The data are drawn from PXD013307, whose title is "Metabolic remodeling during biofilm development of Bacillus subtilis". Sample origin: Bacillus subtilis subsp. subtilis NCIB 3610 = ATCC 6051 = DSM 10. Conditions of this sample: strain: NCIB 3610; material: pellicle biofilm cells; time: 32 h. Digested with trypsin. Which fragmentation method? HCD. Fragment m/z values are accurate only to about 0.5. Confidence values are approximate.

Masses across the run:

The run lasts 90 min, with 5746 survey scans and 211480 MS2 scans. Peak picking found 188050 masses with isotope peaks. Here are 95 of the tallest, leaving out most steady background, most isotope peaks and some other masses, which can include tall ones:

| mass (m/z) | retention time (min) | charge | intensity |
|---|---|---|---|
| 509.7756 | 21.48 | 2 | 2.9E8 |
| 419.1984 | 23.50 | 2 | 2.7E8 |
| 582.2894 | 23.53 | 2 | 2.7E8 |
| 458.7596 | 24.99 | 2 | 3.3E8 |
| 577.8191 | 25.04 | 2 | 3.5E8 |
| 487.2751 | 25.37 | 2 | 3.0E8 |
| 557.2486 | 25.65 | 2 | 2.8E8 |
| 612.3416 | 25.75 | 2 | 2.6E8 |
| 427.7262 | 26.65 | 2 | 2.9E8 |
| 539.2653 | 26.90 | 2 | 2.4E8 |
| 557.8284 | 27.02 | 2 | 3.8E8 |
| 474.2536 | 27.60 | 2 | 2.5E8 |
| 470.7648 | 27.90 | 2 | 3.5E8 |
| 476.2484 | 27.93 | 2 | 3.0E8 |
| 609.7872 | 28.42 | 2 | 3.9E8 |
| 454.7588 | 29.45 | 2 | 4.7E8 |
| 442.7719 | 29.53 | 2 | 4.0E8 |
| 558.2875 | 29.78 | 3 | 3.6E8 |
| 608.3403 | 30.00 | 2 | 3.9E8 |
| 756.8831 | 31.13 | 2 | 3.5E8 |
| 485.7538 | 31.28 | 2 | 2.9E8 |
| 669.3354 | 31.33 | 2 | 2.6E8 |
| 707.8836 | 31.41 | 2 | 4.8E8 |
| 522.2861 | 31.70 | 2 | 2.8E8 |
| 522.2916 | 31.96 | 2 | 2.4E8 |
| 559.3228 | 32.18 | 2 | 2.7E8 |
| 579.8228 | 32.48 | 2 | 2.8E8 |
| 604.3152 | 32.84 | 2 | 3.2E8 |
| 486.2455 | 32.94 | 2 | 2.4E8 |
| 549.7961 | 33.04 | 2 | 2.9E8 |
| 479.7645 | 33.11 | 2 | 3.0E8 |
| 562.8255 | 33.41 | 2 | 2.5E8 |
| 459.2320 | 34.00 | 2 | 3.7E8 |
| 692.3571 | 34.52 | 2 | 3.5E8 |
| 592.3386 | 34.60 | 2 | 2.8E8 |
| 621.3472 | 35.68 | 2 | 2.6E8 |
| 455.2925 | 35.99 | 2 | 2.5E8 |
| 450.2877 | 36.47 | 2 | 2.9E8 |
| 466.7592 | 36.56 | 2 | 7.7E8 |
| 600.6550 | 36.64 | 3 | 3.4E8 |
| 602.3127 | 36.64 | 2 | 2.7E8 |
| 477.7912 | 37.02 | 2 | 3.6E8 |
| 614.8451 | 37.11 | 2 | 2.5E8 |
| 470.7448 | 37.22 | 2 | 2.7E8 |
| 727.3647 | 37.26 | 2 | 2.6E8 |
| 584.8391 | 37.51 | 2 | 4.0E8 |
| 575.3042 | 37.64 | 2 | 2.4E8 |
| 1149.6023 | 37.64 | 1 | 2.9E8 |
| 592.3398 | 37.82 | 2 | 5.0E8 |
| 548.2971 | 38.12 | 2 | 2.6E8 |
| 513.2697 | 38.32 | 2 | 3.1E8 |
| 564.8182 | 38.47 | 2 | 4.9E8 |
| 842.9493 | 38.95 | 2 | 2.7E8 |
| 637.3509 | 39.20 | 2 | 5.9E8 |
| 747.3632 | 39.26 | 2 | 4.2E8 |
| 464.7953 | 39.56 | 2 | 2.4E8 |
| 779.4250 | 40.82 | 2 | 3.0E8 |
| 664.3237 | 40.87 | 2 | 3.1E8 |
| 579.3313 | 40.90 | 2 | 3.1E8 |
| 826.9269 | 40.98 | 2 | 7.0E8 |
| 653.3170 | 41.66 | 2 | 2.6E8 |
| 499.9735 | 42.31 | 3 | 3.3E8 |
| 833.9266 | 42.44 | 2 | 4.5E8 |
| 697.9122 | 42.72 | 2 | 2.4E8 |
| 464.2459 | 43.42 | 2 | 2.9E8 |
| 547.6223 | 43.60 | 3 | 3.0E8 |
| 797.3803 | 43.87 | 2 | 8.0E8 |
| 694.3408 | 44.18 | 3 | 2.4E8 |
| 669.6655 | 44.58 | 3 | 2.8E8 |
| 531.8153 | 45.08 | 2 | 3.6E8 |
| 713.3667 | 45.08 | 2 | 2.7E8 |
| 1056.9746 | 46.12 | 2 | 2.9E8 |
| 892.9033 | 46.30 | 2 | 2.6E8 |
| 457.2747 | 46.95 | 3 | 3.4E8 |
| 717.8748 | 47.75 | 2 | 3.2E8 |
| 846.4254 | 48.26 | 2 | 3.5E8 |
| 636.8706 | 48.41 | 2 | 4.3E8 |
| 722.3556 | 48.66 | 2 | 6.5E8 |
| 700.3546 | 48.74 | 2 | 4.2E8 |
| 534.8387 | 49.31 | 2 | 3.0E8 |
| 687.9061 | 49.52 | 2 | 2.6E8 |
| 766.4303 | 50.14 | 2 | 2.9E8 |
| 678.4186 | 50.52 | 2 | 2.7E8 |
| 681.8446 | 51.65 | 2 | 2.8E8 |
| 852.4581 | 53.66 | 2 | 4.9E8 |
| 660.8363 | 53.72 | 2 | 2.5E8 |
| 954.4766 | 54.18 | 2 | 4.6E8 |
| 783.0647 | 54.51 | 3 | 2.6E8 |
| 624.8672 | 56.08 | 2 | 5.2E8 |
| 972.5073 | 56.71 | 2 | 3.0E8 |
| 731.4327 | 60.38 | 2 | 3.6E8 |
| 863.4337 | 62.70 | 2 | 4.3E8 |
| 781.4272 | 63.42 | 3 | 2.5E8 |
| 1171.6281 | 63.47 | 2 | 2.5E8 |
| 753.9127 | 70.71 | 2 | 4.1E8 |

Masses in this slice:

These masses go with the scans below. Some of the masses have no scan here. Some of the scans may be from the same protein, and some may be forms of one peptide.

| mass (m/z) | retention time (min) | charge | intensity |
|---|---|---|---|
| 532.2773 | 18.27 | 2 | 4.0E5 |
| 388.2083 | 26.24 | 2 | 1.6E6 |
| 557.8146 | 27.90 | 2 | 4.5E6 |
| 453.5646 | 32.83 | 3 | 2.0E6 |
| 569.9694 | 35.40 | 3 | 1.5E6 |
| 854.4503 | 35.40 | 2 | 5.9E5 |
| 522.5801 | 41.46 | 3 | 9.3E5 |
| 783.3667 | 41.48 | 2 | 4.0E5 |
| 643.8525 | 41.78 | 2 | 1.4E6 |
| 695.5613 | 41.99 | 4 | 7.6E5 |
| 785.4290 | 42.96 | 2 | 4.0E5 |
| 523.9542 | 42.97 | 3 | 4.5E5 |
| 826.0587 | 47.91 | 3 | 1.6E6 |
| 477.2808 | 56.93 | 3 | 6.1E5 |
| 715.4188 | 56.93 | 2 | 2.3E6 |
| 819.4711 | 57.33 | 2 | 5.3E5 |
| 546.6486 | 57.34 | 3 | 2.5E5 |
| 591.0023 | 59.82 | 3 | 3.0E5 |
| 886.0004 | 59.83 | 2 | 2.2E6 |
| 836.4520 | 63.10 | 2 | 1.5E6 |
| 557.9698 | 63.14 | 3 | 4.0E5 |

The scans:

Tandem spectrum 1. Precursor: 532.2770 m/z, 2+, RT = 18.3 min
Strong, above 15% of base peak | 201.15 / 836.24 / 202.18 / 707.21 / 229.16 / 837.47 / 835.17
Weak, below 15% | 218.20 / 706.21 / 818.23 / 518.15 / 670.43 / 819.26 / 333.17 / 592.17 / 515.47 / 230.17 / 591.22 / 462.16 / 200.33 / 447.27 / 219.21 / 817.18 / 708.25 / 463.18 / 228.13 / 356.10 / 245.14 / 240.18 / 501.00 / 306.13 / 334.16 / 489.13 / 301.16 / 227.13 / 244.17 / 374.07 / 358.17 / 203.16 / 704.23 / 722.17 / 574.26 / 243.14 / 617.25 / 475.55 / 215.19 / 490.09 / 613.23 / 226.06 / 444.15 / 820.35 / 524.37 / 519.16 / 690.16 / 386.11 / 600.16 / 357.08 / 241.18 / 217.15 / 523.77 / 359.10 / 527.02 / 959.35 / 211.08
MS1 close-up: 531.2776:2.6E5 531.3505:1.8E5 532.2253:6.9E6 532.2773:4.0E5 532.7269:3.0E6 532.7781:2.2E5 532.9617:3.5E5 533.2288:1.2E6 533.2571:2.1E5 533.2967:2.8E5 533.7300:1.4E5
Ions assigned: none
Sequences that fit: none found

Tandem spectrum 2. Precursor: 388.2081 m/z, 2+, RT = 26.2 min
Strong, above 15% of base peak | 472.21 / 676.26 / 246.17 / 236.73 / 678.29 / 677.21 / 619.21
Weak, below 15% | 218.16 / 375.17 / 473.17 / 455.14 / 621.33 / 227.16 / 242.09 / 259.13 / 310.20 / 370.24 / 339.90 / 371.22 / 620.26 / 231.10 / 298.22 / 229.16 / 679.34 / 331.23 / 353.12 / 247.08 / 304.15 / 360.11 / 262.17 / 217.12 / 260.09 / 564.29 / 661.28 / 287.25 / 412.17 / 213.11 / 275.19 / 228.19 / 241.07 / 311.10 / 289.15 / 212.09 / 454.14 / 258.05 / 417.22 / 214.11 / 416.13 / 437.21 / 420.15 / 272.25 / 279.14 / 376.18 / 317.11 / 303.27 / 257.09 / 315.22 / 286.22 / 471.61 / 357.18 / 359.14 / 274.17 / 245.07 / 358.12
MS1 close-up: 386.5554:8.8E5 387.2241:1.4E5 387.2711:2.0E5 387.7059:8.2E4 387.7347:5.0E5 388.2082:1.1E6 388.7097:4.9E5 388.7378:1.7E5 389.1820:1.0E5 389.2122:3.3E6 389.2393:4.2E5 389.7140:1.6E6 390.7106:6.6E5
Ions assigned:
| m/z | ion |
|---|---|
| 236.73 | y4++ |
| 246.17 | y2+ |
| 304.15 | b3+ |
| 375.17 | y3+ |
| 376.18 | y3+ 13C |
| 455.14 | y4-NH3+ |
| 472.21 | y4+ |
| 473.17 | y4+ 13C |
| 619.21 | y5+ |
| 620.26 | y5+ 13C |
| 676.26 | y6+ |
| 677.21 | y6+ 13C |
Sequences that fit:
#1 VGFPEAR [99%]

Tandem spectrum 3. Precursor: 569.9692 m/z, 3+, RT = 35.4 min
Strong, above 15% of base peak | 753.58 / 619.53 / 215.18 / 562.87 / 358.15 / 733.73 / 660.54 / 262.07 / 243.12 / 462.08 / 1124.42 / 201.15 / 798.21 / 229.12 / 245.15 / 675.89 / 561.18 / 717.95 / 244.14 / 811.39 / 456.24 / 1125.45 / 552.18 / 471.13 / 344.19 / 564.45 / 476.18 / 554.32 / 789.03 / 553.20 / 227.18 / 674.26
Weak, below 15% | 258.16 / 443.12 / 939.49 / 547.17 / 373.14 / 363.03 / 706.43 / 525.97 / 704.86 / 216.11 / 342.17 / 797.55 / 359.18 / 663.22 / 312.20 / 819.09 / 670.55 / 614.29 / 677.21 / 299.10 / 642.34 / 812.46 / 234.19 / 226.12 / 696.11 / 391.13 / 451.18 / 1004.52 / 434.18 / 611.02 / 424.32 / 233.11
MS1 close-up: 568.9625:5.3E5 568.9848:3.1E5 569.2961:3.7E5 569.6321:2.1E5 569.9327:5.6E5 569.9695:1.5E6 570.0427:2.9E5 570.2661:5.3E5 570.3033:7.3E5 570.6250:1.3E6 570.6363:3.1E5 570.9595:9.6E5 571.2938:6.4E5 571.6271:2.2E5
Ions assigned:
| m/z | ion |
|---|---|
| 215.18 | a2+ |
| 243.12 | b2+ |
| 262.07 | y2+ |
| 358.15 | b3+ |
| 359.18 | b3+ 13C |
| 373.14 | y3-H2O+ |
| 391.13 | y3+ |
| 451.18 | y12+++ |
| 462.08 | y4+ |
| 471.13 | b4+ |
| 561.18 | y5+ |
| 562.87 | y10++ |
| 619.53 | y11++ |
| 674.26 | y6+ |
| 675.89 | y12++ |
| 733.73 | y13++ |
| 811.39 | y7+ |
| 812.46 | y7+ 13C |
| 939.49 | y8+ |
| 1124.42 | y10+ |
| 1125.45 | y10+ 13C |
Sequences that fit:
#1 IEDIIGQQHLVAEDK [99%]

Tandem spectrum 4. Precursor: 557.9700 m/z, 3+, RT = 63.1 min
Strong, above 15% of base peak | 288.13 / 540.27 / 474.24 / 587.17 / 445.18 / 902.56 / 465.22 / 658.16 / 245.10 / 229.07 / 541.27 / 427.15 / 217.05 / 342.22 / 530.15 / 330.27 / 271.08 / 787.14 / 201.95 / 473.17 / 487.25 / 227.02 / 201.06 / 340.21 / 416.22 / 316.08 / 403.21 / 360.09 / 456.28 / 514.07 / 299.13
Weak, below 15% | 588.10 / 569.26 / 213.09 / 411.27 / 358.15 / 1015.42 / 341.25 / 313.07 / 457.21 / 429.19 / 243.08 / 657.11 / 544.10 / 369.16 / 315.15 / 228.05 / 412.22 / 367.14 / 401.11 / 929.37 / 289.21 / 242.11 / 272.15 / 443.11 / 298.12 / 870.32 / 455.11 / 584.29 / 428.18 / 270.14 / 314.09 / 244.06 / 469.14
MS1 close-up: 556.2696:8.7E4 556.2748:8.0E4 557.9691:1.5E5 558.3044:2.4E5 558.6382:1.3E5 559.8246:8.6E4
Ions assigned:
| m/z | ion |
|---|---|
| 201.95 | b2+ |
| 270.14 | y2-H2O+ |
| 271.08 | b3-H2O+ or y2-NH3+ |
| 288.13 | y2+ |
| 360.09 | b4+ |
| 403.21 | y3+ |
| 455.11 | b5-H2O+ |
| 473.17 | b5+ |
| 474.24 | y4+ |
| 569.26 | y5-H2O+ or b6-NH3+ |
| 587.17 | y5+ |
| 588.10 | y5+ 13C |
| 657.11 | y12++ or b7+ |
| 658.16 | y6+ |
| 902.56 | y8+ |
| 1015.42 | y9+ |
Sequences that fit:
#1 SNSAILAIDEALADIR [99%]

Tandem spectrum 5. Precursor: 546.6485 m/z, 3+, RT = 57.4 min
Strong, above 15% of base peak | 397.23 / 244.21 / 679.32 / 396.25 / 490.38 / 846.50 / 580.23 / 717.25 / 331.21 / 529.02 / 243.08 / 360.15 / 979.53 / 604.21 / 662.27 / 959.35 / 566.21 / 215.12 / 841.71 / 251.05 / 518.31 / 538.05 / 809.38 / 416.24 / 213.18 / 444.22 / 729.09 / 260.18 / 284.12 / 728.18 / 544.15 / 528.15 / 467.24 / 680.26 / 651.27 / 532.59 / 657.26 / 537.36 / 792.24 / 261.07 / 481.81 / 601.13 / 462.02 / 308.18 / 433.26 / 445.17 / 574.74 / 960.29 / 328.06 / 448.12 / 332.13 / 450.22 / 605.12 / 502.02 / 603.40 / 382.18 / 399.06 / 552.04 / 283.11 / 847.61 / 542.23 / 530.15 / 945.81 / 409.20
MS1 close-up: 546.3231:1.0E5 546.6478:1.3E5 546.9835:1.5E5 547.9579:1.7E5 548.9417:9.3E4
Ions assigned:
| m/z | ion |
|---|---|
| 244.21 | y2+ |
| 331.21 | y3+ |
| 444.22 | y4+ |
| 580.23 | b6+ |
| 604.21 | y5+ |
| 605.12 | y5+ 13C |
| 679.32 | b7+ |
| 680.26 | b7+ 13C |
| 717.25 | y6+ |
| 792.24 | b8+ |
| 846.50 | y7+ |
| 847.61 | y7+ 13C |
| 959.35 | y8+ |
| 960.29 | y8+ 13C |
Sequences that fit:
#1 IPLANAVIELC(+57.02)LSPK [99%]

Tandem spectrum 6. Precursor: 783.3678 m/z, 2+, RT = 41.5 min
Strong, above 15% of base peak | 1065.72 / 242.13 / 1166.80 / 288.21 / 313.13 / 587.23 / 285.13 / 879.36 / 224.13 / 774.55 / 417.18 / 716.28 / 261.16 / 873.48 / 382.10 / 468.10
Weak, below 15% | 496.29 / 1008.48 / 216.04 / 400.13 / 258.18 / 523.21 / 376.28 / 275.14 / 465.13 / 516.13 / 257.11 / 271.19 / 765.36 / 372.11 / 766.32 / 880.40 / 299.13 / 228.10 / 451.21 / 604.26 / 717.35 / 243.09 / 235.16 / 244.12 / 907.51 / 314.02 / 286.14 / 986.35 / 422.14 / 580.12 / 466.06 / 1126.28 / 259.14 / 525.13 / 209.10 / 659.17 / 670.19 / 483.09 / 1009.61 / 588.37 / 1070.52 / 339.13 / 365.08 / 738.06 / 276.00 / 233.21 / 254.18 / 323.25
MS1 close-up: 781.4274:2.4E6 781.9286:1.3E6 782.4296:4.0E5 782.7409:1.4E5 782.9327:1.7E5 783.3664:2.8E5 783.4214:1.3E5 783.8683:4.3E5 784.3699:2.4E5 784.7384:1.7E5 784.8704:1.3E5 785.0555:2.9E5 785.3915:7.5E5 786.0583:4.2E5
Ions assigned:
| m/z | ion |
|---|---|
| 258.18 | y2-NH3+ |
| 271.19 | b3-NH3+ |
| 275.14 | y2+ |
| 288.21 | b3+ |
| 496.29 | b5+ |
| 774.55 | p-H2O++ |
| 873.48 | b8+ |
| 907.51 | y8+ |
| 1070.52 | y9+ |
Sequences that fit:
#1 DGDAHYDVLSAFQK [90%]

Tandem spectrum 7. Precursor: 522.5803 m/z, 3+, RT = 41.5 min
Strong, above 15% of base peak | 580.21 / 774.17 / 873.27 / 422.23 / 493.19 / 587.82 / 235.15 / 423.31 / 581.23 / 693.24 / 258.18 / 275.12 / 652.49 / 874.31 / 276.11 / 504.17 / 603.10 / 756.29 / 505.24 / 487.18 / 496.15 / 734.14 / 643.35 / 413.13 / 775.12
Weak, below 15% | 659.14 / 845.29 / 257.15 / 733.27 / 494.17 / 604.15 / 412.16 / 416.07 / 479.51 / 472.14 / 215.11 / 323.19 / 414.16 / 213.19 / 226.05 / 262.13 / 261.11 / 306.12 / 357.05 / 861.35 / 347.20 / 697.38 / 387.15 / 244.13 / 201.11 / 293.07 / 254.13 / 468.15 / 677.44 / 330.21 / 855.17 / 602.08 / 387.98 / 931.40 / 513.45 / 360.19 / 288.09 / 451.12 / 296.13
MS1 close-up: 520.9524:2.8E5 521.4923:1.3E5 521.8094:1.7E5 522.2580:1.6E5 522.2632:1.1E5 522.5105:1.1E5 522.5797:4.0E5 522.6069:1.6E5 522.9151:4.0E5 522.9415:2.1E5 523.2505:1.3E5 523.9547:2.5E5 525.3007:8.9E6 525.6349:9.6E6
Same neutral mass as scan 6, in a different charge state and at about the same time. The peaks in common include that scan's b3+, b5+, b8+ and y2+.
Ions assigned:
| m/z | ion |
|---|---|
| 275.12 | y2+ |
| 288.09 | b3+ |
| 330.21 | b6++ |
| 422.23 | y3+ |
| 468.15 | a5+ |
| 493.19 | y4+ |
| 496.15 | b5+ |
| 580.21 | y5+ |
| 581.23 | y5+ 13C |
| 659.14 | b6+ |
| 693.24 | y6+ |
| 697.38 | y12++ |
| 774.17 | b7+ |
| 775.12 | b7+ 13C |
| 873.27 | b8+ |
| 874.31 | b8+ 13C |
Sequences that fit:
#1 DGDAHYDVLSAFQK [99%]

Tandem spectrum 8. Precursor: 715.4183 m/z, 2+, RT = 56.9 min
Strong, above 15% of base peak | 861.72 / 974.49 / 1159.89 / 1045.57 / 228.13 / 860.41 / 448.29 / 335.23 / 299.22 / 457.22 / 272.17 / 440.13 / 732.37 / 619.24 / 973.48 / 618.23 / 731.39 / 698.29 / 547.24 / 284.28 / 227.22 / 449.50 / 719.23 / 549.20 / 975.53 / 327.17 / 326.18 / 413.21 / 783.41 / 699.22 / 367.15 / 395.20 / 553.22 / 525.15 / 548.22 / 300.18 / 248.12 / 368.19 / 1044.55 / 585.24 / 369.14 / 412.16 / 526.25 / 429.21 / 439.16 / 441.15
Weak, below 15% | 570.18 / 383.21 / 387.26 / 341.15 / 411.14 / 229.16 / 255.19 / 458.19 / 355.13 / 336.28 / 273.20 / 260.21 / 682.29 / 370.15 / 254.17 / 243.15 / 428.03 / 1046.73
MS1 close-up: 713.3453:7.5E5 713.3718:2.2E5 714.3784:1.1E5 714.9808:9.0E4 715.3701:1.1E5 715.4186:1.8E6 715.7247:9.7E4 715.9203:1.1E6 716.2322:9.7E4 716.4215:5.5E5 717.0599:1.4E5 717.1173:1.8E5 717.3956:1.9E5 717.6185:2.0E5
Ions assigned:
| m/z | ion |
|---|---|
| 248.12 | y2+ |
| 254.17 | b3-H2O+ |
| 272.17 | b3+ |
| 335.23 | y3+ |
| 429.21 | a5+ |
| 439.16 | b5-H2O+ |
| 440.13 | b5-NH3+ |
| 448.29 | y4+ |
| 457.22 | b5+ |
| 458.19 | b5+ 13C |
| 547.24 | y5+ |
| 553.22 | b6-NH3+ |
| 570.18 | b6+ |
| 618.23 | y6+ |
| 682.29 | b7-NH3+ |
| 731.39 | y7+ |
| 860.41 | y8+ |
| 973.48 | y9+ |
| 1044.55 | y10+ |
Sequences that fit:
#1 SALNALELAVLSTK [99%]

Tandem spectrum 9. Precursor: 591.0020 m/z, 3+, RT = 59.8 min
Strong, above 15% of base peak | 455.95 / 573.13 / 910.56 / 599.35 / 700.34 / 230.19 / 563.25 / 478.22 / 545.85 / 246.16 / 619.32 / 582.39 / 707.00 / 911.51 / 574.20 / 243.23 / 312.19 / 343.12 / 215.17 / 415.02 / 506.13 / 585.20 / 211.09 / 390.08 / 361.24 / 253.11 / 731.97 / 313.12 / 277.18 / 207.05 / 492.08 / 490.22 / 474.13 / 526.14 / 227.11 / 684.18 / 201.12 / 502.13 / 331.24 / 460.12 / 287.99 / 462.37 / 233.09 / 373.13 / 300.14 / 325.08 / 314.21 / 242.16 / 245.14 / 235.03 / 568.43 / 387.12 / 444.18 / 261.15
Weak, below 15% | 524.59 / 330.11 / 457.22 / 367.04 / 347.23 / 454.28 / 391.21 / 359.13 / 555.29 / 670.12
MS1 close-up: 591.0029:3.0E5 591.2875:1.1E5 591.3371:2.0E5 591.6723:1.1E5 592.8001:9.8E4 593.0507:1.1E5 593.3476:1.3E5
Ions assigned:
| m/z | ion |
|---|---|
| 230.19 | b2+ |
| 242.16 | y2-H2O+ |
| 343.12 | b3+ |
| 373.13 | y3+ |
| 455.95 | y8++ |
| 490.22 | b4+ |
| 582.39 | y5-NH3+ |
| 585.20 | p-H2O+++ |
| 599.35 | y5+ |
| 619.32 | b5+ |
| 700.34 | y6+ |
| 910.56 | y8+ |
| 911.51 | y8+ 13C |
Sequences that fit:
#1 TQIFELEPLTPELIK [99%]

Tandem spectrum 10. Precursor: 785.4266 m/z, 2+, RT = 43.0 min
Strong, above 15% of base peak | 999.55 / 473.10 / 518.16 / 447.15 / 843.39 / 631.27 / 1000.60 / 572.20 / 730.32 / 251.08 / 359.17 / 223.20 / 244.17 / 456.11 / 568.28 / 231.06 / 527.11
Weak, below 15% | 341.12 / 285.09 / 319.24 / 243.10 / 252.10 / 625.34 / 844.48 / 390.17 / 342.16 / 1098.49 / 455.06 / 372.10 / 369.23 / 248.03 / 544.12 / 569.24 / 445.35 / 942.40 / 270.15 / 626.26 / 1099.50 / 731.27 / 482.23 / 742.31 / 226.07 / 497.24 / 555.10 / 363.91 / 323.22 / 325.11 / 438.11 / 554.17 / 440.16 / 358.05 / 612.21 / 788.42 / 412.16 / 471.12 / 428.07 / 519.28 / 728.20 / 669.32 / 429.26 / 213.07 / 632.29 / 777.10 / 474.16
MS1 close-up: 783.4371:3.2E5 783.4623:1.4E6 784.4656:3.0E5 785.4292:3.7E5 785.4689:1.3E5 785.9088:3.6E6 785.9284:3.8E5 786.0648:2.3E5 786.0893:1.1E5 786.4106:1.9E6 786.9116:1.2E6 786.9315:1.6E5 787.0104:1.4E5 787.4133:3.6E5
Ions assigned:
| m/z | ion |
|---|---|
| 223.20 | a2+ |
| 251.08 | b2+ |
| 471.12 | y5+ |
| 473.10 | b8++ |
| 568.28 | y6+ |
| 625.34 | y7+ |
| 669.32 | b6+ |
| 788.42 | y8+ |
Sequences that fit:
#1 HLSSMILYGPPGIGK [90%]

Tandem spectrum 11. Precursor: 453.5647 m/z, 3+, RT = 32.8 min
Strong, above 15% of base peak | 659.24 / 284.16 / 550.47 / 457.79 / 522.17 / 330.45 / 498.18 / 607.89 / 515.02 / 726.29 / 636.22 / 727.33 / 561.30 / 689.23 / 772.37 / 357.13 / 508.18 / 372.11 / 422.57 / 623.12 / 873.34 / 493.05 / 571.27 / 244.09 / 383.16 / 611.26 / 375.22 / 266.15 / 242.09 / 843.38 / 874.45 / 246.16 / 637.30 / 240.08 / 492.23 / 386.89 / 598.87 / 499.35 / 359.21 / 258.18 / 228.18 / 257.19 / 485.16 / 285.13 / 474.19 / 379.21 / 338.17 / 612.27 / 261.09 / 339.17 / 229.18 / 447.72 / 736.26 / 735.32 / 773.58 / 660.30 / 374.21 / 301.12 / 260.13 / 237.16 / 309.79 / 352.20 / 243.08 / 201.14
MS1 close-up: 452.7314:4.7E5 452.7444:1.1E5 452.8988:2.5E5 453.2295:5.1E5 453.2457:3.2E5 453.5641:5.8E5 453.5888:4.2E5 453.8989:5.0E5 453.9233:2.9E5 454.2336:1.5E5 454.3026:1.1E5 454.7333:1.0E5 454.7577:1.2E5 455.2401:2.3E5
Ions assigned:
| m/z | ion |
|---|---|
| 246.16 | y2+ |
| 260.13 | b3+ |
| 359.21 | y3+ |
| 386.89 | y6++ |
| 422.57 | y7++ |
| 447.72 | p-H2O+++ |
| 457.79 | y8++ |
| 515.02 | y9++ |
| 522.17 | y4+ |
| 550.47 | y10++ |
| 607.89 | y11++ |
| 659.24 | y5+ |
| 660.30 | y5+ 13C |
| 772.37 | y6+ |
| 843.38 | y7+ |
Sequences that fit:
#1 GSDANAALHYLAR [99%]

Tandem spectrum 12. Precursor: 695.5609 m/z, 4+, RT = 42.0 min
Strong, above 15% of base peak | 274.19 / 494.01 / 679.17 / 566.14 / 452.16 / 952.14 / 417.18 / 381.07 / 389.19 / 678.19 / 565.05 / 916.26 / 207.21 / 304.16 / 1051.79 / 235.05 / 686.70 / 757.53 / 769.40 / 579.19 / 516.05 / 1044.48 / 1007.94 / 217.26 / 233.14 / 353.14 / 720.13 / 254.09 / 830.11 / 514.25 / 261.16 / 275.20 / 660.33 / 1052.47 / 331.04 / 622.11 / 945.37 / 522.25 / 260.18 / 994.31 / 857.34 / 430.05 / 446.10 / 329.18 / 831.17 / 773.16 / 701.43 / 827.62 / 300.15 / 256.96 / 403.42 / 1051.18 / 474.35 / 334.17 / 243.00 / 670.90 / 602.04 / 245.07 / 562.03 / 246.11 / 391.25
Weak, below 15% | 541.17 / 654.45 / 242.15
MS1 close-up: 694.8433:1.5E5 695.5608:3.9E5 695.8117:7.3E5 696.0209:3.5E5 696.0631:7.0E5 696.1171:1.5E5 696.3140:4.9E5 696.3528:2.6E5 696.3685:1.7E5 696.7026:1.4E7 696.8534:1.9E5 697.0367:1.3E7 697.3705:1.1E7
Ions assigned:
| m/z | ion |
|---|---|
| 274.19 | y2+ |
| 329.18 | b4+ |
| 389.19 | y3+ |
| 446.10 | y4+ |
| 579.19 | b6+ |
| 654.45 | b13++ |
| 660.33 | b7-H2O+ |
| 678.19 | b7+ |
| 701.43 | y19+++ |
| 720.13 | y7+ or b14++ |
| 857.34 | y8+ |
| 1007.94 | y18++ |
| 1051.79 | y19++ |
Sequences that fit:
#1 GLGTYSVSIDDQAMEHFAHGC(+57.02)GGDVR [90%]

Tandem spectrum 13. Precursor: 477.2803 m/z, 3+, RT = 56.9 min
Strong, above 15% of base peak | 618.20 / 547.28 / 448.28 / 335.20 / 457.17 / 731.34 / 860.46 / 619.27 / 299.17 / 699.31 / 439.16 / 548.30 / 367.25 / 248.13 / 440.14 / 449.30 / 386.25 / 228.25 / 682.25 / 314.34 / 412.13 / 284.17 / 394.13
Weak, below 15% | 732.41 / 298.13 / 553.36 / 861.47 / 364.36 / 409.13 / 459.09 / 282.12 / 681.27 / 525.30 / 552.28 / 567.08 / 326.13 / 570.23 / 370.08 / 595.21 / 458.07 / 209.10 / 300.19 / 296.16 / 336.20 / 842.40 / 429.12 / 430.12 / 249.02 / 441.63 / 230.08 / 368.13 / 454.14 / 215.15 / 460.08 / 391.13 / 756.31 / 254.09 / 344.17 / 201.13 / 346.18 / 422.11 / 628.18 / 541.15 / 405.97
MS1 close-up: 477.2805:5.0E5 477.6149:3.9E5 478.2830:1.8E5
Same neutral mass as scan 8, at another charge and at about the same time. The peaks in common include scan 8's b6+, y2+, y3+, y4+, y5+, y6+, y7+ and y8+.
Ions assigned:
| m/z | ion |
|---|---|
| 230.08 | y2-H2O+ |
| 248.13 | y2+ |
| 254.09 | b3-H2O+ |
| 335.20 | y3+ |
| 386.25 | b4+ |
| 439.16 | b5-H2O+ |
| 448.28 | y4+ |
| 449.30 | y4+ 13C |
| 457.17 | b5+ |
| 458.07 | b5+ 13C |
| 547.28 | y5+ |
| 552.28 | b6-H2O+ |
| 570.23 | b6+ |
| 618.20 | y6+ |
| 619.27 | y6+ 13C |
| 681.27 | b7-H2O+ |
| 699.31 | b7+ |
| 731.34 | y7+ |
| 732.41 | y7+ 13C |
| 860.46 | y8+ |
| 861.47 | y8+ 13C |
Sequences that fit:
#1 SALNALELAVLSTK [99%]

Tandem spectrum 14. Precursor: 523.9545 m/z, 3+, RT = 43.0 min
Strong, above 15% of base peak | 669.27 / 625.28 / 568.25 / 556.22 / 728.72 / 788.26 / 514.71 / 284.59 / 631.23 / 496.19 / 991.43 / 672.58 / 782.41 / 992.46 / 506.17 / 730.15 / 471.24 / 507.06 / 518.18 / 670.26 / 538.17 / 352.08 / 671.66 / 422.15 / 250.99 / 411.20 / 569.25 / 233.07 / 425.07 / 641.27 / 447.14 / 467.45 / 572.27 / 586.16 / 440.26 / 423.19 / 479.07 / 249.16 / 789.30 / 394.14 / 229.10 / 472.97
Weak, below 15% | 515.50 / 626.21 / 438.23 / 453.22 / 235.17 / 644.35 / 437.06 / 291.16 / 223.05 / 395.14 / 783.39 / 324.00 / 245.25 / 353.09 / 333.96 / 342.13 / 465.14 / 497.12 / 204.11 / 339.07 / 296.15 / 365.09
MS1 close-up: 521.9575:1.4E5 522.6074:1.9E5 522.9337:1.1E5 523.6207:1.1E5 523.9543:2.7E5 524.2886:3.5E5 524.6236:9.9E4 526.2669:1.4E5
Same neutral mass as scan 10, in a different charge state and at about the same time. Shared peaks include that scan's b2+, b6+, y5+, y6+, y7+ and y8+.
Ions assigned:
| m/z | ion |
|---|---|
| 204.11 | y2+ |
| 223.05 | a2+ |
| 233.07 | b2-H2O+ |
| 250.99 | b2+ |
| 284.59 | y6++ |
| 425.07 | b4+ |
| 453.22 | y5-H2O+ |
| 471.24 | y5+ |
| 518.18 | p-H2O+++ |
| 538.17 | b5-H2O+ |
| 556.22 | b5+ |
| 568.25 | y6+ |
| 569.25 | y6+ 13C |
| 625.28 | y7+ |
| 626.21 | y7+ 13C |
| 641.27 | a6+ |
| 669.27 | b6+ |
| 670.26 | b6+ 13C |
| 782.41 | b7+ |
| 783.39 | b7+ 13C |
| 788.26 | y8+ |
| 789.30 | y8+ 13C |
Sequences that fit:
#1 HLSSMILYGPPGIGK [99%]

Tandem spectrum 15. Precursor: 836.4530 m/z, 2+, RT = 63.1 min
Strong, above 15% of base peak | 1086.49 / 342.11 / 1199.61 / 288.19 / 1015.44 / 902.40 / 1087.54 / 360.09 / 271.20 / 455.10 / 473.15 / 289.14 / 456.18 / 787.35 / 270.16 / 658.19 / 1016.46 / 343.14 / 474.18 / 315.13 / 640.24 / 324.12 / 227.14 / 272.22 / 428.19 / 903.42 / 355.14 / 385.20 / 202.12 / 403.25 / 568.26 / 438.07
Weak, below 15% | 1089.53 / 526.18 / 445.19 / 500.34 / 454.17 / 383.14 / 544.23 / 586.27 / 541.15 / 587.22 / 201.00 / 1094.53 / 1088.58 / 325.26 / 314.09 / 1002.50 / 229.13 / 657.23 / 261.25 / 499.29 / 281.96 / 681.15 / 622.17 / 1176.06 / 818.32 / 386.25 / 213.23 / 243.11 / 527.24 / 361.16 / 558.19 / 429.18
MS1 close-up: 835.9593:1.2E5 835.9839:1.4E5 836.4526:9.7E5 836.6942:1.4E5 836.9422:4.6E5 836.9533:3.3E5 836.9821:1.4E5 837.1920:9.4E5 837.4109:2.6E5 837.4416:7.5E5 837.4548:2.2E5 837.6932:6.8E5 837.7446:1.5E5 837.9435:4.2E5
The same neutral mass as scan 4, in a different charge state and at about the same time. Shared peaks include scan 4's b4+, b5+, y2+, y3+, y4+, y6+, y8+ and y9+.
Ions assigned:
| m/z | ion |
|---|---|
| 202.12 | b2+ |
| 270.16 | y2-H2O+ |
| 288.19 | y2+ |
| 342.11 | b4-H2O+ |
| 360.09 | b4+ |
| 361.16 | b4+ 13C |
| 403.25 | y3+ |
| 445.19 | a5+ |
| 455.10 | b5-H2O+ |
| 473.15 | b5+ |
| 474.18 | y4+ |
| 558.19 | a6+ |
| 568.26 | b6-H2O+ |
| 586.27 | b6+ |
| 640.24 | b7-NH3+ |
| 657.23 | b7+ |
| 658.19 | y6+ |
| 787.35 | y7+ |
| 902.40 | y8+ |
| 903.42 | y8+ 13C |
| 1015.44 | y9+ |
| 1016.46 | y9+ 13C |
| 1086.49 | y10+ |
| 1087.54 | y10+ 13C |
| 1199.61 | y11+ |
Sequences that fit:
#1 SNSAILAIDEALADIR [99%]

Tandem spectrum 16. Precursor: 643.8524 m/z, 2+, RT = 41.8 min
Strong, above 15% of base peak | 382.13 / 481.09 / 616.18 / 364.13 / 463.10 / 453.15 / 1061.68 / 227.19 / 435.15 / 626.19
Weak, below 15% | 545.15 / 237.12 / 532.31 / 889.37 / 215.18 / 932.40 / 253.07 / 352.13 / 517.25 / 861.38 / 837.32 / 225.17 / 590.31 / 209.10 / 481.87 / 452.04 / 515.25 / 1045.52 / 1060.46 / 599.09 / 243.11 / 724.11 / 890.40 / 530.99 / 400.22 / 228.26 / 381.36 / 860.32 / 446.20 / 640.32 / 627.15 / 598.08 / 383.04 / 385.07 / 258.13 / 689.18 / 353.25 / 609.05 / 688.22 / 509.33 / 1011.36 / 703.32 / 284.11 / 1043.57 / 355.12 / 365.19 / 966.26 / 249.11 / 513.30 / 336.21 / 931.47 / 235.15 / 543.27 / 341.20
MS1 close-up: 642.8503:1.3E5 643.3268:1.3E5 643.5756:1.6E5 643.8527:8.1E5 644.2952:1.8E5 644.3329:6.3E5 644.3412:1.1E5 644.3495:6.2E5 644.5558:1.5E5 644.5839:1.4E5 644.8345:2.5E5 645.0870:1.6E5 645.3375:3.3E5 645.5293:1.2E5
Ions assigned:
| m/z | ion |
|---|---|
| 209.10 | b2-H2O+ |
| 227.19 | b2+ |
| 341.20 | y3-H2O+ |
| 446.20 | y4+ |
| 860.32 | y8+ |
| 931.47 | y9+ |
| 1043.57 | y10-NH3+ |
| 1060.46 | y10+ |
Sequences that fit:
#1 LIEAGDLESIAR [90%]

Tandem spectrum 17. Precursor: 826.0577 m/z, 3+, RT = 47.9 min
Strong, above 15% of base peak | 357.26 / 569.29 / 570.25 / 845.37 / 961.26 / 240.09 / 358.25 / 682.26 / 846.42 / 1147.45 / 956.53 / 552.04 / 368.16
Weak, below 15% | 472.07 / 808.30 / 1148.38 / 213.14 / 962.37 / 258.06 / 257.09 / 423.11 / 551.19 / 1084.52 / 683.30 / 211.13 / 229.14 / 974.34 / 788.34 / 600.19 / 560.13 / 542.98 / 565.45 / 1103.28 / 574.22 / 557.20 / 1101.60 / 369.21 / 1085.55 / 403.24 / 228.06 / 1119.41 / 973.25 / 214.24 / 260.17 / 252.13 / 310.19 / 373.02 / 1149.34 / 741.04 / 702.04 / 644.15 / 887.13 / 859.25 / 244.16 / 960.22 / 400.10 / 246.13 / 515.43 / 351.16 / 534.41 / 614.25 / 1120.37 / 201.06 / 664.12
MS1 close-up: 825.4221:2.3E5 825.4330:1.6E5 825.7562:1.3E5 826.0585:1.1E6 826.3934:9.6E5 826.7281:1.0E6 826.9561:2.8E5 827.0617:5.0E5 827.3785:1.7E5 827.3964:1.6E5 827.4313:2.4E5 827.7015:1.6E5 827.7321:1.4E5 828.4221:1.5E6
Ions assigned:
| m/z | ion |
|---|---|
| 260.17 | y2+ |
| 357.26 | y3+ |
| 358.25 | y3+ 13C |
| 423.11 | y7++ |
| 472.07 | y4+ |
| 551.19 | y5-H2O+ or y9++ |
| 569.29 | y5+ |
| 570.25 | y5+ 13C |
| 574.22 | b9++ |
| 682.26 | y6+ |
| 845.37 | y7+ |
| 961.26 | b8+ |
| 962.37 | b8+ 13C |
| 973.25 | y8+ |
| 1084.52 | y9-NH3+ |
| 1085.55 | y9-NH3+ 13C |
| 1101.60 | y9+ |
| 1119.41 | a9+ |
| 1147.45 | b9+ |
| 1148.38 | b9+ 13C |
Sequences that fit:
#1 YPHNYDNGWVEQQYLPDPLK [99%]

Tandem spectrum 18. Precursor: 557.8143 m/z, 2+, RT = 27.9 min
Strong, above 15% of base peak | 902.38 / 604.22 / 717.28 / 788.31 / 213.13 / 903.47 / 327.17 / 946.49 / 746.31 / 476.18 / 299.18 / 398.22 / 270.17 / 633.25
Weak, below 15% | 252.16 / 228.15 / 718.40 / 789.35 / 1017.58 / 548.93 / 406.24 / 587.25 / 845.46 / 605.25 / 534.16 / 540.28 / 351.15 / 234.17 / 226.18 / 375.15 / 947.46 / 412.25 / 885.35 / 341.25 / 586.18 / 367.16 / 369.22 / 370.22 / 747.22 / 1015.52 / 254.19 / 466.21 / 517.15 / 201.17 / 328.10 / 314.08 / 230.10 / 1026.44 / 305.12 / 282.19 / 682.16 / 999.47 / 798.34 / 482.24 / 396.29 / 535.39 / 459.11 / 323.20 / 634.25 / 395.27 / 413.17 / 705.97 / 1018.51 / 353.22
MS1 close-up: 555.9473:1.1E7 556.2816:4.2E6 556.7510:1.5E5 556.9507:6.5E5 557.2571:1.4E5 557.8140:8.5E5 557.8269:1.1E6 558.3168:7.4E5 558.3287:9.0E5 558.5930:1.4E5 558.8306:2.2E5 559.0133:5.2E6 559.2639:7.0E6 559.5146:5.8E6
Ions assigned:
| m/z | ion |
|---|---|
| 213.13 | b2+ |
| 299.18 | a3+ |
| 327.17 | b3+ |
| 375.15 | y3+ |
| 398.22 | b4+ |
| 459.11 | y4-NH3+ |
| 476.18 | y4+ |
| 548.93 | p-H2O++ |
| 586.18 | y5-H2O+ |
| 587.25 | y5-NH3+ |
| 604.22 | y5+ |
| 605.25 | y5+ 13C |
| 717.28 | y6+ |
| 718.40 | y6+ 13C |
| 788.31 | y7+ |
| 789.35 | y7+ 13C |
| 885.35 | y8-NH3+ |
| 902.38 | y8+ |
| 903.47 | y8+ 13C |
| 1015.52 | y9+ |
Sequences that fit:
#1 VLNAIQTAER [99%]

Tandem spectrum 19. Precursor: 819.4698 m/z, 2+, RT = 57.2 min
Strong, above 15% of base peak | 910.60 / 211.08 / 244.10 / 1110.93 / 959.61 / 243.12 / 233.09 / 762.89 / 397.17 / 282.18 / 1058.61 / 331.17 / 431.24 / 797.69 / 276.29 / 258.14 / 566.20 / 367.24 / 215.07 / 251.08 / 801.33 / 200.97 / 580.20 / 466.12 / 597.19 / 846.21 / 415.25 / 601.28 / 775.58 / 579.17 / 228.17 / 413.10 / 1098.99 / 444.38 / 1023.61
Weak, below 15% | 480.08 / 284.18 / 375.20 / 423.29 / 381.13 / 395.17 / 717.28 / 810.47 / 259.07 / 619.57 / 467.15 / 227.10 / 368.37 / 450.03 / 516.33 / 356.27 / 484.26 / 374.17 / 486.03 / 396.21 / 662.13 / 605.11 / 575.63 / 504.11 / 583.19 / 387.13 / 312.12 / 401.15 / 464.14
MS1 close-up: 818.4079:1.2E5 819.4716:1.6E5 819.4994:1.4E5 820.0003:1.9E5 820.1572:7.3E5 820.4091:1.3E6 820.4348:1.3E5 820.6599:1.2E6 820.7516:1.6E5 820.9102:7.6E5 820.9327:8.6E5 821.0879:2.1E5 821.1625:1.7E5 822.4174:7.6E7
The same neutral mass as scan 5, in a different charge state and at about the same time. Shared peaks include that scan's b6+, y2+, y3+, y4+, y6+ and y8+.
Ions assigned:
| m/z | ion |
|---|---|
| 211.08 | b2+ |
| 227.10 | y2-NH3+ |
| 244.10 | y2+ |
| 331.17 | y3+ |
| 367.24 | a4+ |
| 395.17 | b4+ |
| 444.38 | y4+ |
| 580.20 | b6+ |
| 717.28 | y6+ |
| 762.89 | y14++ |
| 810.47 | p-H2O++ |
| 959.61 | y8+ |
| 1058.61 | y9+ |
Sequences that fit:
#1 IPLANAVIELC(+57.02)LSPK [99%]

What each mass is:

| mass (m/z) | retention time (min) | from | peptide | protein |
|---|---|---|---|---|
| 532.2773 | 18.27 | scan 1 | unknown | - |
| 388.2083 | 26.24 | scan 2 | VGFPEAR | rarA |
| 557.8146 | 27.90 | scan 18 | VLNAIQTAER | rarA |
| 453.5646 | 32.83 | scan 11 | GSDANAALHYLAR | rarA |
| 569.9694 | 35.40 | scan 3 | IEDIIGQQHLVAEDK | rarA |
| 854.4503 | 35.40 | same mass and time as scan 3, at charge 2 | IEDIIGQQHLVAEDK | rarA |
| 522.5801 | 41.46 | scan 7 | DGDAHYDVLSAFQK | rarA |
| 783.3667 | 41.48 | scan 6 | DGDAHYDVLSAFQK | rarA |
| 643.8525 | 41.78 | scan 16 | LIEAGDLESIAR | rarA |
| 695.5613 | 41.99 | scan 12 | GLGTYSVSIDDQAMEHFAHGC(+57.02)GGDVR | rarA |
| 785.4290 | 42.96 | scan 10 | HLSSMILYGPPGIGK | rarA |
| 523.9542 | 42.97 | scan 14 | HLSSMILYGPPGIGK | rarA |
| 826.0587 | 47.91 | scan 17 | YPHNYDNGWVEQQYLPDPLK | rarA |
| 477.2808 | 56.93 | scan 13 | SALNALELAVLSTK | rarA |
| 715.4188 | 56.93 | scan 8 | SALNALELAVLSTK | rarA |
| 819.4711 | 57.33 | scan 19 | IPLANAVIELC(+57.02)LSPK | rarA |
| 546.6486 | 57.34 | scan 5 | IPLANAVIELC(+57.02)LSPK | rarA |
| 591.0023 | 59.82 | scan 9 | TQIFELEPLTPELIK | rarA |
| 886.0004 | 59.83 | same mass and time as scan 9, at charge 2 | TQIFELEPLTPELIK | rarA |
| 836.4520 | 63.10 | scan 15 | SNSAILAIDEALADIR | rarA |
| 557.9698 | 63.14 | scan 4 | SNSAILAIDEALADIR | rarA |

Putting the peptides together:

- Scans 2, 3, 4, 5, 6, 7, 8, 9, 10, 11, 12, 13, 14, 15, 16, 17, 18 and 19: 13 peptides of Replication-associated recombination protein A (rarA, O34528). These scans cover residues 13-27, 37-51, 141-155, 168-207, 235-248, 252-276, 297-344 and 374-393 of its 421 residues.